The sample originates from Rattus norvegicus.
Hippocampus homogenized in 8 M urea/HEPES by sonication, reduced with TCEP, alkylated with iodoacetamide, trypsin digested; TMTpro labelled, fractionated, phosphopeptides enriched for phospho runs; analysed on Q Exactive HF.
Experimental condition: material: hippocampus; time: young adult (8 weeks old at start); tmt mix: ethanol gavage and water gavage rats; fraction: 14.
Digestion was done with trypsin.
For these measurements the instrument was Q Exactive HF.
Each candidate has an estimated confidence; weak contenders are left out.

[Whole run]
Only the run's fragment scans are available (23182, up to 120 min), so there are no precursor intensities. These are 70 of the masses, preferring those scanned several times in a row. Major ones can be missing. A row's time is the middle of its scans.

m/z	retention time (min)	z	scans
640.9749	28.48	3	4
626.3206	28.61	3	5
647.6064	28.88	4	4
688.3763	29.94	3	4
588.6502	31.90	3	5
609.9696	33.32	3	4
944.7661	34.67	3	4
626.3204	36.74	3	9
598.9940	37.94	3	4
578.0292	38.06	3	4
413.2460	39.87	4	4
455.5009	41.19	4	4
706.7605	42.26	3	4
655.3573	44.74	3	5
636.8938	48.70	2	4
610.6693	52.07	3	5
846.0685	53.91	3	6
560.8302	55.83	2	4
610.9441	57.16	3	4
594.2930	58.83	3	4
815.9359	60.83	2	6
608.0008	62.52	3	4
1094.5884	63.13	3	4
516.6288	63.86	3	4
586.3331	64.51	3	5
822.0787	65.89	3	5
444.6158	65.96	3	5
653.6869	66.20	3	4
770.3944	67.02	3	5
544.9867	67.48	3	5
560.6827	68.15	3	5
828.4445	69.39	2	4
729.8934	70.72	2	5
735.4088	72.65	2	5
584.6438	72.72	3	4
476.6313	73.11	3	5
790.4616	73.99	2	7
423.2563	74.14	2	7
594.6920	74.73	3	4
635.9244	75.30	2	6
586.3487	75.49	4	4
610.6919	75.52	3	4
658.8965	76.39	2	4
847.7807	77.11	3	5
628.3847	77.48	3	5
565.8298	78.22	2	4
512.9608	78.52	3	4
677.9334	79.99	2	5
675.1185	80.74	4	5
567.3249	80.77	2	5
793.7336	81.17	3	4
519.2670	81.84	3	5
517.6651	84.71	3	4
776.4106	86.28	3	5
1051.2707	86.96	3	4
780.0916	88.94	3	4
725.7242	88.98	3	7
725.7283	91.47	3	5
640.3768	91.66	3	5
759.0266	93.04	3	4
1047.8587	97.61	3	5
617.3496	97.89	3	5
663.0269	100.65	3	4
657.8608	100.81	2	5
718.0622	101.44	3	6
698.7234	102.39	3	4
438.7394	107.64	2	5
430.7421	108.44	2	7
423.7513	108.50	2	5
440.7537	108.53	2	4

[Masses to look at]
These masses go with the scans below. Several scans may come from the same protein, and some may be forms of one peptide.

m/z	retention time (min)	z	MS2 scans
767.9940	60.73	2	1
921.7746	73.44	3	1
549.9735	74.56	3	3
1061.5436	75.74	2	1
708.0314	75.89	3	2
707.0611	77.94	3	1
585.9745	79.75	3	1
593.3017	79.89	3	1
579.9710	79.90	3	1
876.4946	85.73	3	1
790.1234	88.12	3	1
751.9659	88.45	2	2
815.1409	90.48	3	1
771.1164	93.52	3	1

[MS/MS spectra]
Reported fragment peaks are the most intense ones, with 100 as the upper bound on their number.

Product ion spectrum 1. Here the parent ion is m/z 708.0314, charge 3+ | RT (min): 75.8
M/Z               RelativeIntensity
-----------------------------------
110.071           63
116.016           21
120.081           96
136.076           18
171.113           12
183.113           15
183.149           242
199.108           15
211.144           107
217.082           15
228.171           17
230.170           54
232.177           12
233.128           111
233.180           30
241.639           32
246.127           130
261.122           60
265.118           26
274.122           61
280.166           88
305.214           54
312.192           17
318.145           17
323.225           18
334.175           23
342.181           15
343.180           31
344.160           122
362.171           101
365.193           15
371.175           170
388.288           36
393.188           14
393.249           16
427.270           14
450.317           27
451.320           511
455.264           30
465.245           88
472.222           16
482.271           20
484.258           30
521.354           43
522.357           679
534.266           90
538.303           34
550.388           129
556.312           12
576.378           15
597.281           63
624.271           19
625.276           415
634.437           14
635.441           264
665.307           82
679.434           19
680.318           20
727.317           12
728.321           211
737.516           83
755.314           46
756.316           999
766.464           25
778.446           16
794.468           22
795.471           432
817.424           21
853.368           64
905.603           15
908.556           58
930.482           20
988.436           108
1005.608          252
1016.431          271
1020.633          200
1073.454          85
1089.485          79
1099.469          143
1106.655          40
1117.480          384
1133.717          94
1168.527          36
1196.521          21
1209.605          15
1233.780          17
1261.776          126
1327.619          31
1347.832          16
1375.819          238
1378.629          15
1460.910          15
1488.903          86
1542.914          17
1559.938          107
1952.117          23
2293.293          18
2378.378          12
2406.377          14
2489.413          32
Possible sequences: {"[+304.2071]-C[+57.0215]C[+57.0215]MPYTPIC[+57.0215]IAK[+304.2071]": "very strong"}
Peaks accounted for: 136.08: imm Y, 171.11: internal-TP-28, 183.15: internal-PI-28, 199.11: internal-TP, 211.14: internal-PI, 233.13: internal-PY-28, 246.13: internal-IC[+57.0215]-28, 261.12: internal-PY, 265.12: internal-YT, 274.12: internal-IC[+57.0215], 305.21: whole tag, 312.19: internal-TPI, 344.16: internal-PYT-18, 362.17: internal-PYT, 371.18: internal-PIC[+57.0215], 451.32: y1, 465.25: b1, 472.22: internal-TPIC[+57.0215], 484.26: internal-PIC[+57.0215]I, 522.36: y2, 597.28: a2, 625.28: b2, 635.44: y3, 728.32: a3, 756.32: b3, 778.45: y4-17, 795.47: y4, 853.37: b4, 908.56: y5, 988.44: a5, 1005.61: y6, 1016.43: b5, 1089.49: a6, 1099.47: b6-18, 1106.66: y7, 1117.48: b6, 1196.52: b7-18, 1327.62: b8

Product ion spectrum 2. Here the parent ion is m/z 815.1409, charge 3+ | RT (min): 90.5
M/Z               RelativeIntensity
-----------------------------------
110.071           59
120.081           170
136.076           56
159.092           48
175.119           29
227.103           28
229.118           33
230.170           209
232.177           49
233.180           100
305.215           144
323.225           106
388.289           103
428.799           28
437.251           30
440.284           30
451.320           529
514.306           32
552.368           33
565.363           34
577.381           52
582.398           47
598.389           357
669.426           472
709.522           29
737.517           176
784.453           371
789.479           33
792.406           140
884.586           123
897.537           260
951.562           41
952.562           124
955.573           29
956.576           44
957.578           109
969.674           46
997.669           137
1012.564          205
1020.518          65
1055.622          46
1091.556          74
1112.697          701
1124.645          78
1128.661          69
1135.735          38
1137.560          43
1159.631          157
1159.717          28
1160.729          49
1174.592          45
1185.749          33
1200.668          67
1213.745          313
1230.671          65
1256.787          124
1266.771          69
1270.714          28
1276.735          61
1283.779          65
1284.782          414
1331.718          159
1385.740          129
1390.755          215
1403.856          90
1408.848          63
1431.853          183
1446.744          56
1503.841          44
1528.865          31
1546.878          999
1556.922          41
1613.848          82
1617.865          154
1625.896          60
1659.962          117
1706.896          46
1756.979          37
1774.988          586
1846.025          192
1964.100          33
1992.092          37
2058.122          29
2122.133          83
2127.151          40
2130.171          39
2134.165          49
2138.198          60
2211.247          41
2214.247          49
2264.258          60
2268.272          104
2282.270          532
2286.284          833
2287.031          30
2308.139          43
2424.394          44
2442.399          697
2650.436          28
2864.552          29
Possible sequences: {"GSSQQPNK[+304.2071]VTDK[+304.2071]NK[+304.2071]": "weak"}
Peaks accounted for: 305.22: whole tag, 451.32: y1, 565.36: y2, 997.67: y3, 1112.70: y4, 1213.75: y5, 1230.67: b9, 1331.72: b10, 1446.74: b11

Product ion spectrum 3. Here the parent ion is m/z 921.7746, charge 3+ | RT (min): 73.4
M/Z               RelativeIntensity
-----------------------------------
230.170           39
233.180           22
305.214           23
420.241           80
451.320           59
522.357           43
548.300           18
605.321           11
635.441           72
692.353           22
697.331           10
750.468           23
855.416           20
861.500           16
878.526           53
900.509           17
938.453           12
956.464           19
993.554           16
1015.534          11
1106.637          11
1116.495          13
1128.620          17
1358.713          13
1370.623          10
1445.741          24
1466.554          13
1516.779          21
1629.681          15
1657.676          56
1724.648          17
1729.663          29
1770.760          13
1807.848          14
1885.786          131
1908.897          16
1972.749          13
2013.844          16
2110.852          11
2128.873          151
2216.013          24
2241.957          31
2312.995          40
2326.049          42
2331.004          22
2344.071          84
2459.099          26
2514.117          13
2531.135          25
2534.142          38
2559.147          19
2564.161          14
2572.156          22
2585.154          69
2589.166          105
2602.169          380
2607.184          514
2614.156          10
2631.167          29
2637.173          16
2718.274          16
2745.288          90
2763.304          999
Possible sequences: {"[+304.2071]-DQGSYTC[+57.0215]MASTELDQDLAK[+304.2071] with a sodium ion in place of a proton (+21.982 Da) (unlocalised)": "strong"}
Peaks accounted for: 305.21: whole tag, 420.24: b1, 451.32: y1, 522.36: y2, 548.30: b2, 605.32: b3, 635.44: y3, 692.35: b4, 750.47: y4, 855.42: b5, 861.50: y5-17, 878.53: y5, 938.45: b6-18, 956.46: b6, 993.55: y6, 1106.64: y7, 1116.50: b7, 1358.71: y9, 1445.74: y10, 1516.78: y11, 1629.68: a12, 1657.68: b12, 1770.76: b13, 1807.85: y13, 1885.79: b14, 1908.90: y14, 2013.84: b15, 2110.85: b16-18, 2128.87: b16, 2216.01: y17, 2241.96: b17, 2313.00: b18, 2326.05: y18-18, 2344.07: y18, 2763.30: p

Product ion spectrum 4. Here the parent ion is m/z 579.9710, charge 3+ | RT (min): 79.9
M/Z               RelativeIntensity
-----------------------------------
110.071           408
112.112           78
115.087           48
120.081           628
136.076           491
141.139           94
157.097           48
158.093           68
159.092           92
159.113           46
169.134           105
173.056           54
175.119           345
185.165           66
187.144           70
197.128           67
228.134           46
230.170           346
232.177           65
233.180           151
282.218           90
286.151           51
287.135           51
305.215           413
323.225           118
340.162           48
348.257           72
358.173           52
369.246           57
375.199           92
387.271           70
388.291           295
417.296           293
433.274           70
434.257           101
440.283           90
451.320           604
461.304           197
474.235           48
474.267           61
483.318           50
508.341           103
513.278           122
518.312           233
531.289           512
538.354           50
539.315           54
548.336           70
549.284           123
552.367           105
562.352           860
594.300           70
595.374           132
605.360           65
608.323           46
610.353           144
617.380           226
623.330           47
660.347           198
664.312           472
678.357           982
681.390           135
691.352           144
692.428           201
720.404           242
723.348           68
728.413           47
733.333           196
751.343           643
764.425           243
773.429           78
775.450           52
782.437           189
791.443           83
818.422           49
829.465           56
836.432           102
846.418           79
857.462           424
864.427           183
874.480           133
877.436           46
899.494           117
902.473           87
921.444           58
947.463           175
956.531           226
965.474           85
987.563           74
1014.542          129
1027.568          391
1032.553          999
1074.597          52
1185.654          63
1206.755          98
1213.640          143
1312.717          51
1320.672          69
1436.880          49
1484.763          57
Possible sequences: {"[+304.2071]-EDDSLT[-18.0106]IFGVAER": "strong"}
Peaks accounted for: 120.08: imm F, 158.09: y1-17, 175.12: y1, 228.13: internal-GVA, 286.15: y2-18, 287.14: y2-17, 305.22: whole tag, 358.17: y3-17, 375.20: y3, 434.26: b1, 474.27: y4, 513.28: y5-18, 531.29: y5, 549.28: b2, 660.35: y6-18, 664.31: b3, 678.36: y6, 723.35: a4, 733.33: b4-18, 751.34: b4, 773.43: y7-18, 791.44: y7, 836.43: a5, 846.42: b5-18, 864.43: b5, 874.48: y8, 947.46: b6, 987.56: y9, 1074.60: y10

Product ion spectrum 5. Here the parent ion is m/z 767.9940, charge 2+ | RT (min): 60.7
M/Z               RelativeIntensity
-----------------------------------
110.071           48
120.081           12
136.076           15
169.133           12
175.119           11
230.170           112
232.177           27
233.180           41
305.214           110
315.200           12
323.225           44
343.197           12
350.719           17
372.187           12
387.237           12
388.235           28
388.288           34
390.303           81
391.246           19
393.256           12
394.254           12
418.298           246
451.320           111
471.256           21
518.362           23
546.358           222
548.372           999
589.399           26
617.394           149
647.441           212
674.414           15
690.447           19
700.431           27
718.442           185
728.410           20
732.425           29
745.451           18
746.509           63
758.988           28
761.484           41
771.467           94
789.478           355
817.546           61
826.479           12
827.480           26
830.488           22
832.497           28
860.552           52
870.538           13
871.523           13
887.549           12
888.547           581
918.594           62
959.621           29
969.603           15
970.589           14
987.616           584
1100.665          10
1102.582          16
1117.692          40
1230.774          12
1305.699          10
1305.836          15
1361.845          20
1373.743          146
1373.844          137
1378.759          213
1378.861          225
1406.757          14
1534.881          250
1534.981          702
Possible sequences: {"[+304.2071]-LQATAVVPK[+304.2071]": "very strong"}
Peaks accounted for: 305.21: whole tag, 343.20: internal-ATAV, 372.19: internal-QATA, 390.30: a1, 418.30: b1, 451.32: y1, 518.36: a2, 546.36: b2, 548.37: y2, 589.40: a3, 617.39: b3, 647.44: y3, 690.45: a4, 700.43: b4-18, 718.44: b4, 746.51: y4, 758.99: p-18(2+), 761.48: a5, 771.47: b5-18, 789.48: b5, 817.55: y5, 860.55: a6, 870.54: b6-18, 871.52: b6-17, 888.55: b6, 918.59: y6, 959.62: a7, 969.60: b7-18, 970.59: b7-17, 987.62: b7, 1100.67: y8-17, 1117.69: y8, 1534.98: p

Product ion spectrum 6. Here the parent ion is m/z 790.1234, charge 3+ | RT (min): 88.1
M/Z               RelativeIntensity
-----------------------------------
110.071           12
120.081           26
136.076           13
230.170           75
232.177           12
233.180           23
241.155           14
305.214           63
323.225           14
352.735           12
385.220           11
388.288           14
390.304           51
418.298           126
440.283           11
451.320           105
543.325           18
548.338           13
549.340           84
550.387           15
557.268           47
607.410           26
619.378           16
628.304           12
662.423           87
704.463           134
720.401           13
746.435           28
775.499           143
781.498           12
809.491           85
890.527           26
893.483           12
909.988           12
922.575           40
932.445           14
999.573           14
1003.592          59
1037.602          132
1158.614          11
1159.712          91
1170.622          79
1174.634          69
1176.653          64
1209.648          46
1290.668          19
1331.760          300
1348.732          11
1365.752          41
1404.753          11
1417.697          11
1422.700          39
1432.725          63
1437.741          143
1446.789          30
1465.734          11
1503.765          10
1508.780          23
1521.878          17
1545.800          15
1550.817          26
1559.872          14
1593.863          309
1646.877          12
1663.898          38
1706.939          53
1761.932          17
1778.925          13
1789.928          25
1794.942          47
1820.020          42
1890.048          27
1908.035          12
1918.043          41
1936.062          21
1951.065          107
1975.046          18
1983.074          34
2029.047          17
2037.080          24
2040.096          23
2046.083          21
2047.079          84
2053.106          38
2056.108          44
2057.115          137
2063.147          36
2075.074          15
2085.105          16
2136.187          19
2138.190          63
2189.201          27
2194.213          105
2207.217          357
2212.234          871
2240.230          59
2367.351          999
Possible sequences: {"[+304.2071]-IMLFIDGDRIDAPGVK[+304.2071]": "very strong"}
Peaks accounted for: 120.08: imm F, 305.21: whole tag, 352.74: y4(2+), 385.22: internal-DRI, 390.30: a1, 418.30: b1, 451.32: y1, 549.34: b2, 550.39: y2, 607.41: y3, 662.42: b3, 704.46: y4, 775.50: y5, 781.50: a4, 809.49: b4, 890.53: y6, 909.99: b14(2+), 922.58: b5, 1037.60: b6, 1159.71: y8, 1209.65: b8, 1331.76: y10, 1348.73: b9-17, 1365.75: b9, 1446.79: y11, 1559.87: y12, 1593.86: b11, 1646.88: b12-18, 1706.94: y13, 1820.02: y14, 1890.05: a15, 1918.04: b15, 1951.07: y15

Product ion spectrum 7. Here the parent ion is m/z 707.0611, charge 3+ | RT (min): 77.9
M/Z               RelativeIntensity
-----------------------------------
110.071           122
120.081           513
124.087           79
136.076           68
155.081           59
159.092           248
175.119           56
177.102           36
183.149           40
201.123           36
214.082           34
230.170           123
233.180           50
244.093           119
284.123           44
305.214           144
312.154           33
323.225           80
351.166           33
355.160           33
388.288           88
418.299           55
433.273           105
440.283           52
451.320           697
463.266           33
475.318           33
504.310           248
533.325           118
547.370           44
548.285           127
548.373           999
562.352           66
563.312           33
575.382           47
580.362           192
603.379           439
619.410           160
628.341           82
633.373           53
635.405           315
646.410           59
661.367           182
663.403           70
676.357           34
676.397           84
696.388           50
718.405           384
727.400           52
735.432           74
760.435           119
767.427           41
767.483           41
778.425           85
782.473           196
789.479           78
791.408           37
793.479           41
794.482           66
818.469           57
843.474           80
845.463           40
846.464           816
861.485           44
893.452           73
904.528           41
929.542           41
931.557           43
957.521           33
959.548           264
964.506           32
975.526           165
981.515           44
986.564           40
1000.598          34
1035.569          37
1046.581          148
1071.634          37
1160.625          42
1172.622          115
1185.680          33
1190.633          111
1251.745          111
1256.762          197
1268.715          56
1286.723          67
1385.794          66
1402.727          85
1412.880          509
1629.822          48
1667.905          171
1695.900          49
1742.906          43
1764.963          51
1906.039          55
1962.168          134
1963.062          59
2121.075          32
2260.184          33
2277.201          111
Possible sequences: {"[+304.2071]-QAVDQISSGFFSPK[+304.2071]": "very strong"}
Peaks accounted for: 120.08: imm F, 201.12: internal-IS, 244.09: internal-DQ, 305.21: whole tag, 433.27: b1, 451.32: y1, 504.31: b2, 548.37: y2, 575.38: a3, 603.38: b3, 635.41: y3, 718.41: b4, 782.47: y4, 818.47: a5, 846.46: b5, 929.54: y5, 931.56: a6, 959.55: b6, 986.56: y6, 1046.58: b7, 1160.63: y8, 1172.62: b9-18, 1190.63: b9

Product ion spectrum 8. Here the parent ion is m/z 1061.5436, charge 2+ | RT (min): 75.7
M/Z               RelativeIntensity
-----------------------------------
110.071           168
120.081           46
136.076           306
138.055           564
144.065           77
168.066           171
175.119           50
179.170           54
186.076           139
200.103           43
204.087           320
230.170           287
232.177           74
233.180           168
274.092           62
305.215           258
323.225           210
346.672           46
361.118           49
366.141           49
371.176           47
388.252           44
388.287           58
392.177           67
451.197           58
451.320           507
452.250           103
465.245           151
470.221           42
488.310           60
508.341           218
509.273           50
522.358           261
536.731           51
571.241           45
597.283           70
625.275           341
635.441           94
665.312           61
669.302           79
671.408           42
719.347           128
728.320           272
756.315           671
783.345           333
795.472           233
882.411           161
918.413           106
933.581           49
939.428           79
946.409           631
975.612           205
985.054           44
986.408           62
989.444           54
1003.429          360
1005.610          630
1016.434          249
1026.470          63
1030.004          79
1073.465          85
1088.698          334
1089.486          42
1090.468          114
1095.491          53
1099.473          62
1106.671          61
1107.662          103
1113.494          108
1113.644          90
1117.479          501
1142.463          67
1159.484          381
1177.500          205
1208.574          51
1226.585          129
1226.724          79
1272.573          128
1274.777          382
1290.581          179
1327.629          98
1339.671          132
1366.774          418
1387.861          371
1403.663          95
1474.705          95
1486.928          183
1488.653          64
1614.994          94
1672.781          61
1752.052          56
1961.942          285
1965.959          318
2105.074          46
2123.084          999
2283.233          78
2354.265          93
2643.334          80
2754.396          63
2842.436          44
The same neutral mass as scan 1, at another charge and at about the same time. Recurring here: scan 1's b5, b6, b8, y1, y2, y3, y4 and y6.
Possible sequences: {"[+304.2071]-C[+57.0215]C[+57.0215]MPYTPIC[+57.0215]IAK[+304.2071]": "very strong"}
Peaks accounted for: 136.08: imm Y, 305.22: whole tag, 371.18: internal-PIC[+57.0215], 451.32: y1, 465.25: b1, 522.36: y2, 597.28: a2, 625.28: b2, 635.44: y3, 728.32: a3, 756.32: b3, 795.47: y4, 1005.61: y6, 1016.43: b5, 1089.49: a6, 1099.47: b6-18, 1117.48: b6, 1327.63: b8, 1366.77: y9

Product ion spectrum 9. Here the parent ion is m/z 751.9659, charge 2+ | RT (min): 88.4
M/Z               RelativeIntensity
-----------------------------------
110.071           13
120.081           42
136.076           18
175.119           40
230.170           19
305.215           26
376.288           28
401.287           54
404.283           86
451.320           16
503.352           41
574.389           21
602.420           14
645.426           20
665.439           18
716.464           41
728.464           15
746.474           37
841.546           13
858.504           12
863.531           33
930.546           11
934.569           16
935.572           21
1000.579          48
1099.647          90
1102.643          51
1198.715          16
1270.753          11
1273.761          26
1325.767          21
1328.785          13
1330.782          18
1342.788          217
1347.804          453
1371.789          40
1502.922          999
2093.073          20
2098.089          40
Possible sequences: {"[+304.2071]-VVAATLQDIIR": "very strong"}
Peaks accounted for: 175.12: y1, 305.22: whole tag, 376.29: a1, 401.29: y3, 404.28: b1, 503.35: b2, 574.39: b3, 645.43: b4, 728.46: b5-18, 746.47: b5, 841.55: b6-18, 858.50: y7, 1000.58: y9, 1099.65: y10, 1102.64: b8, 1502.92: p

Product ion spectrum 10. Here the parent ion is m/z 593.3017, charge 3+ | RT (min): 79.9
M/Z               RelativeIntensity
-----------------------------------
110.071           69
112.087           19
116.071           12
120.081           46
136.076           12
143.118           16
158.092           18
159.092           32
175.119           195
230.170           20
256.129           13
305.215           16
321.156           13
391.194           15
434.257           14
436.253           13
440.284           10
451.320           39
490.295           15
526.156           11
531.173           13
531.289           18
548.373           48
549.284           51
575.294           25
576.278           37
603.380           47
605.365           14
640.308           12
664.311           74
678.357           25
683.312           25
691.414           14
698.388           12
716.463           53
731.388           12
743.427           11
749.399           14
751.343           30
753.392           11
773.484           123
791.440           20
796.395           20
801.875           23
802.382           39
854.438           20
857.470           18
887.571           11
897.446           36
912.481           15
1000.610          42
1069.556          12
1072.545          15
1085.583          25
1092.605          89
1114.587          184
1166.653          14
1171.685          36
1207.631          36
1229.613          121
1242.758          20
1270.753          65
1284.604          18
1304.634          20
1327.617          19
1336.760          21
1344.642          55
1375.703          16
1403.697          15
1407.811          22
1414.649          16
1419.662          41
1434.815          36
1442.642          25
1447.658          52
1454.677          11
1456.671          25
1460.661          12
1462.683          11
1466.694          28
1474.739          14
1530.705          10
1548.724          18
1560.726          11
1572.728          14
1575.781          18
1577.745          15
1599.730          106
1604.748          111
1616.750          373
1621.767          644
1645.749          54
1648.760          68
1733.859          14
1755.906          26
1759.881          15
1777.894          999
Relative to scan 4, the neutral mass is about 39.99 Da heavier. Recurring here: that scan's b1, b2, y1, y5, y6 and y7.
Possible sequences: {"[+304.2071]-EDDSLTIFGVAER plus a sodium ion in place of a proton (+21.982 Da), site not determined": "strong"}
Peaks accounted for: 112.09: imm R-17, 120.08: imm F, 158.09: y1-17, 175.12: y1, 305.22: whole tag, 434.26: b1, 531.29: y5, 549.28: b2, 664.31: y12-17(2+), 678.36: y6, 791.44: y7, 1092.61: y10, 1229.61: y11, 1304.63: b9, 1327.62: y12-17, 1344.64: y12, 1375.70: a10, 1403.70: b10, 1474.74: b11, 1777.89: p

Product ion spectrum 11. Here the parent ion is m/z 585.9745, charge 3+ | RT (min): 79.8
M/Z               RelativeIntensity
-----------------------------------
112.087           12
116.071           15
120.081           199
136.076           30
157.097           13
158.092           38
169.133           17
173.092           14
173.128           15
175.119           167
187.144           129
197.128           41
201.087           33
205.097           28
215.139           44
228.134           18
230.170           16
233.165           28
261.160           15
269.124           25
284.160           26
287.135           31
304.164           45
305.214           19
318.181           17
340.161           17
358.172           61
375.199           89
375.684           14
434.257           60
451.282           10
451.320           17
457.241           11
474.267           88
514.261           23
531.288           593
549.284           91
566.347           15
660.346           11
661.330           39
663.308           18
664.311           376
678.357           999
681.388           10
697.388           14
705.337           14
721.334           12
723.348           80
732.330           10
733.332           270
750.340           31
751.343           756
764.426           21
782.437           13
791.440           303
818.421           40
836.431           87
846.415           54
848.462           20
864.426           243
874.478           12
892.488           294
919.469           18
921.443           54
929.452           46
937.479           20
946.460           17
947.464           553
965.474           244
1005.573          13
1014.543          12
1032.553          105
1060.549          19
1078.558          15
Compared with scan 4, the neutral mass is about 18.01 Da heavier. Shared peaks include that scan's b4, b5, y1, y3, y4, y5, y6 and y7. Moved by the same mass: that scan's b6 to 965.47, y8 to 892.49, y9 to 1005.57.
Possible sequences: {"[+304.2071]-EDDSLTIFGVAER": "very strong"}
Peaks accounted for: 112.09: imm R-17, 120.08: imm F, 157.10: internal-GV, 158.09: y1-17, 173.09: internal-AE-28, 175.12: y1, 187.14: internal-LT-28, 197.13: internal-LT-18, 201.09: internal-AE, 205.10: internal-FG, 215.14: internal-LT, 228.13: internal-GVA, 233.17: internal-IF-28, 261.16: internal-IF, 287.14: y2-17, 304.16: y2, 305.21: whole tag, 318.18: internal-IFG, 358.17: y3-17, 375.20: y3, 434.26: b1, 457.24: y4-17, 474.27: y4, 514.26: y5-17, 531.29: y5, 549.28: b2, 660.35: y6-18, 661.33: y6-17, 664.31: b3, 678.36: y6, 723.35: a4, 733.33: b4-18, 751.34: b4, 791.44: y7, 836.43: a5, 846.42: b5-18, 864.43: b5, 874.48: y8-18, 892.49: y8, 937.48: a6, 947.46: b6-18, 965.47: b6, 1005.57: y9, 1060.55: b7-18, 1078.56: b7

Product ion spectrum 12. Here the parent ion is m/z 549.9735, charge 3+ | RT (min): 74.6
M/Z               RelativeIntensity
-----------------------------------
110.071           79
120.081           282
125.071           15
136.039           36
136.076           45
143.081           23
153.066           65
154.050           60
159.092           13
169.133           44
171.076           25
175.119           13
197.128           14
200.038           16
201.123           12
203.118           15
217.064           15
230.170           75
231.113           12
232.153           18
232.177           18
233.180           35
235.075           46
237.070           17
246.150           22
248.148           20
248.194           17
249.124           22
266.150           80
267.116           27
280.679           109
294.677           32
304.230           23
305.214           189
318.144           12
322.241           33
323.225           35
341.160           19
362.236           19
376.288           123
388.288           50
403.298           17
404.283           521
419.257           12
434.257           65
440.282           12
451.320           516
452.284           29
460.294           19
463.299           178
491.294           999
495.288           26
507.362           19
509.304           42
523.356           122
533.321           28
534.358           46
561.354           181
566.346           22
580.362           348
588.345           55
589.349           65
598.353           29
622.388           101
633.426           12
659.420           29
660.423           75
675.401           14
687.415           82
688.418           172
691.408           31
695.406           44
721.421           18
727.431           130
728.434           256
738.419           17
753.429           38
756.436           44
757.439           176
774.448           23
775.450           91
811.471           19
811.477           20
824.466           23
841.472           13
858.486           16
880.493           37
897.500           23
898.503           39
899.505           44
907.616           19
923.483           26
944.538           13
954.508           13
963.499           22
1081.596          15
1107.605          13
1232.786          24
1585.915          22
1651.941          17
Possible sequences: {"[+304.2071]-WPVSM[+15.9949]FEK[+304.2071]": "very strong"}
Peaks accounted for: 120.08: imm F, 159.09: imm W, 305.21: whole tag, 451.32: y1, 463.30: a1, 491.29: b1, 580.36: y2, 588.35: b2, 659.42: a3, 687.42: b3, 727.43: y3, 756.44: b4-18, 774.45: b4, 897.50: y5-64

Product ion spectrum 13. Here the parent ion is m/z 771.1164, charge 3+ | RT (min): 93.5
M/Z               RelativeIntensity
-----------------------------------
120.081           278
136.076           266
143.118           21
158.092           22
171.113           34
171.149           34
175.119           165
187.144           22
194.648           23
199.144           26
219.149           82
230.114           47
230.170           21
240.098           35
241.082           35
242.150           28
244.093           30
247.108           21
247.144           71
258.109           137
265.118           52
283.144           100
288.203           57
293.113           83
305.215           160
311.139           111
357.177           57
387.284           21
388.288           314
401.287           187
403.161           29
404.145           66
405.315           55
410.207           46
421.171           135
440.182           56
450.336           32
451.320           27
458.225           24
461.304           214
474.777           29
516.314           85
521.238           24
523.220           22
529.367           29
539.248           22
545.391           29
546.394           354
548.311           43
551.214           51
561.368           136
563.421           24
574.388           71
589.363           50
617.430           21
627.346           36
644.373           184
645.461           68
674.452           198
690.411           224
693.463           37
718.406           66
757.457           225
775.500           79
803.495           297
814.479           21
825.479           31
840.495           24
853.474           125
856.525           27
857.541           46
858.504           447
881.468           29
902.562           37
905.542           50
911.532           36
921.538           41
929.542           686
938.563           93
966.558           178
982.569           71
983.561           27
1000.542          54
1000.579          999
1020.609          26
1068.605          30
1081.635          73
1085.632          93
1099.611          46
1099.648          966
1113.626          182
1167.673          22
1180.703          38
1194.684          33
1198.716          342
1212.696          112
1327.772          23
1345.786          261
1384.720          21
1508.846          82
Against scan 9, this peptide measures about 808.41 Da heavier. The peaks in common include scan 9's y1, y3, y7, y9 and y10. Shifted by that mass: scan 9's b1 to 1212.70 (b7 here).
Possible sequences: {"LK[+304.2071]QEYFVVAATLQDIIR": "very strong"}
Peaks accounted for: 120.08: imm F, 136.08: imm Y, 143.12: internal-VA-28, 158.09: y1-17, 171.11: internal-VA, 171.15: internal-VV-28, 175.12: y1, 199.14: internal-VV, 219.15: internal-FV-28, 230.11: internal-QE-28, 240.10: internal-QE-18, 242.15: internal-LQ, 244.09: internal-QD, 247.14: internal-FV, 258.11: internal-QE, 265.12: internal-EY-28, 283.14: internal-YF-28, 288.20: y2, 293.11: internal-EY, 305.22: whole tag, 311.14: internal-YF, 357.18: internal-LQD, 401.29: y3, 403.16: internal-QEY-18, 410.21: internal-YFV, 421.17: internal-QEY, 440.18: internal-EYF, 458.23: internal-TLQD, 474.78: b5-18(2+), 516.31: y4, 529.37: b2-17, 539.25: internal-EYFV, 546.39: b2, 548.31: b6-18(2+), 561.37: internal-K[+304.2071]Q, 627.35: y5-17, 644.37: y5, 674.45: b3, 690.41: internal-K[+304.2071]QE, 757.46: y6, 775.50: a4, 803.50: b4, 825.48: b12-18(2+), 840.50: y7-18, 853.47: internal-K[+304.2071]QEY, 858.50: y7, 911.53: y8-18, 929.54: y8, 938.56: a5, 966.56: b5, 982.57: y9-18, 983.56: y9-17, 1000.58: y9, 1081.64: y10-18, 1085.63: a6, 1099.65: y10, 1113.63: b6, 1180.70: y11-18, 1194.68: b7-18, 1198.72: y11, 1212.70: b7, 1327.77: y12-18, 1345.79: y12, 1508.85: y13

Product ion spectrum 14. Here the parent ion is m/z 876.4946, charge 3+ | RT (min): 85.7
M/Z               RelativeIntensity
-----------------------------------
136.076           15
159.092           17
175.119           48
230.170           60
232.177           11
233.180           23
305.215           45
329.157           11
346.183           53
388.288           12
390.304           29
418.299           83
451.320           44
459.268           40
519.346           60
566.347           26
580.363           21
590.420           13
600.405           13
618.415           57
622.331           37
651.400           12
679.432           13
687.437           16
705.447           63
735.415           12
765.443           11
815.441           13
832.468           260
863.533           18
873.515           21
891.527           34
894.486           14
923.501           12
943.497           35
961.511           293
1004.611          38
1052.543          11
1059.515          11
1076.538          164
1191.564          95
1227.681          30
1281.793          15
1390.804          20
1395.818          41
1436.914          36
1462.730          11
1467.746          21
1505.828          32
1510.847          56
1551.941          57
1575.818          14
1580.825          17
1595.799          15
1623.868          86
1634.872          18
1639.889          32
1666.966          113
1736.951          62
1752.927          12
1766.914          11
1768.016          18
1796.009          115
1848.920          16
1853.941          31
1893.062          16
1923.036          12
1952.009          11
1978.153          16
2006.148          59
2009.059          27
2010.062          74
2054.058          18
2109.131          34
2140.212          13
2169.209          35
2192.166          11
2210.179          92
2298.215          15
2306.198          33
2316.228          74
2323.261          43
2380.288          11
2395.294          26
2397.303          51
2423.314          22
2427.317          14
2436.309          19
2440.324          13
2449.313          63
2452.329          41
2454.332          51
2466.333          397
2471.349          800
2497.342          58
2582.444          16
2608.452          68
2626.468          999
Possible sequences: {"[+304.2071]-LTVSWLK[+304.2071]DDEPLYIGNR": "very strong"}
Peaks accounted for: 136.08: imm Y, 159.09: imm W, 175.12: y1, 305.22: whole tag, 329.16: y3-17, 346.18: y3, 390.30: a1, 418.30: b1, 459.27: y4, 519.35: b2, 590.42: a3, 600.41: b3-18, 618.42: b3, 622.33: y5, 687.44: b4-18, 705.45: b4, 735.42: y6, 815.44: y7-17, 832.47: y7, 863.53: a5, 873.52: b5-18, 891.53: b5, 943.50: y8-18, 961.51: y8, 1004.61: b6, 1059.52: y9-17, 1076.54: y9, 1191.56: y10, 1436.91: b7, 1551.94: b8, 1623.87: y11, 1666.97: b9, 1736.95: y12, 1768.02: a10, 1796.01: b10, 1893.06: b11, 1923.04: y13, 1978.15: a12, 2006.15: b12, 2010.06: y14, 2109.13: y15, 2169.21: b13, 2192.17: y16-18, 2210.18: y16

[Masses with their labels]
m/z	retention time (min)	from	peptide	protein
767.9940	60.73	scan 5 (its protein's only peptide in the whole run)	[+304.2071]-LQATAVVPK[+304.2071]	Apbb1 (rests on one peptide)
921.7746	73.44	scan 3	[+304.2071]-DQGSYTC[+57.0215]MASTELDQDLAK[+304.2071] with a sodium ion in place of a proton (+21.982 Da) (unlocalised)	Nfasc
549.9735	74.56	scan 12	[+304.2071]-WPVSM[+15.9949]FEK[+304.2071]	Pygb
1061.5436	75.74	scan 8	[+304.2071]-C[+57.0215]C[+57.0215]MPYTPIC[+57.0215]IAK[+304.2071]	Xpnpep1
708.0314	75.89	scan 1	[+304.2071]-C[+57.0215]C[+57.0215]MPYTPIC[+57.0215]IAK[+304.2071]	Xpnpep1
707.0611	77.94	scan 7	[+304.2071]-QAVDQISSGFFSPK[+304.2071]	Pygb
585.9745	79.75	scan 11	[+304.2071]-EDDSLTIFGVAER	Nfasc
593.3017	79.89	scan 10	[+304.2071]-EDDSLTIFGVAER and a sodium ion in place of a proton (+21.982 Da), position not fixed by the fragments	Nfasc
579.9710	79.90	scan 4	[+304.2071]-EDDSLT[-18.0106]IFGVAER	Nfasc
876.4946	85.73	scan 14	[+304.2071]-LTVSWLK[+304.2071]DDEPLYIGNR	Nfasc
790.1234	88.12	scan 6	[+304.2071]-IMLFIDGDRIDAPGVK[+304.2071]	Xpnpep1
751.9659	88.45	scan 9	[+304.2071]-VVAATLQDIIR	Pygb (or a close relative)
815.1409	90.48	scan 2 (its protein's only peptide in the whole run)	GSSQQPNK[+304.2071]VTDK[+304.2071]NK[+304.2071] (only a guess)	Dgkb, if the peptide is right (rests on one peptide)
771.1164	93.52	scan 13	LK[+304.2071]QEYFVVAATLQDIIR	Pygb (or a close relative)

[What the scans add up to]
- Scans 1, 6 and 8: 2 peptides of Xaa-Pro aminopeptidase 1 (Xpnpep1, O54975). These scans cover residues 233-248 and 308-319 of its 623 residues.
- Scans 3, 4, 10, 11 and 14: 3 peptides of Neurofascin (Nfasc, P97685). These scans cover residues 553-569 and 573-604 of its 1240 residues.
- Scans 7, 9, 12 and 13: 4 peptides of Glycogen phosphorylase, brain form (Pygb, P53534). These scans cover residues 294-310, 388-395 and 741-754 of its 838 residues. 2 of the peptides could also come from a close relative.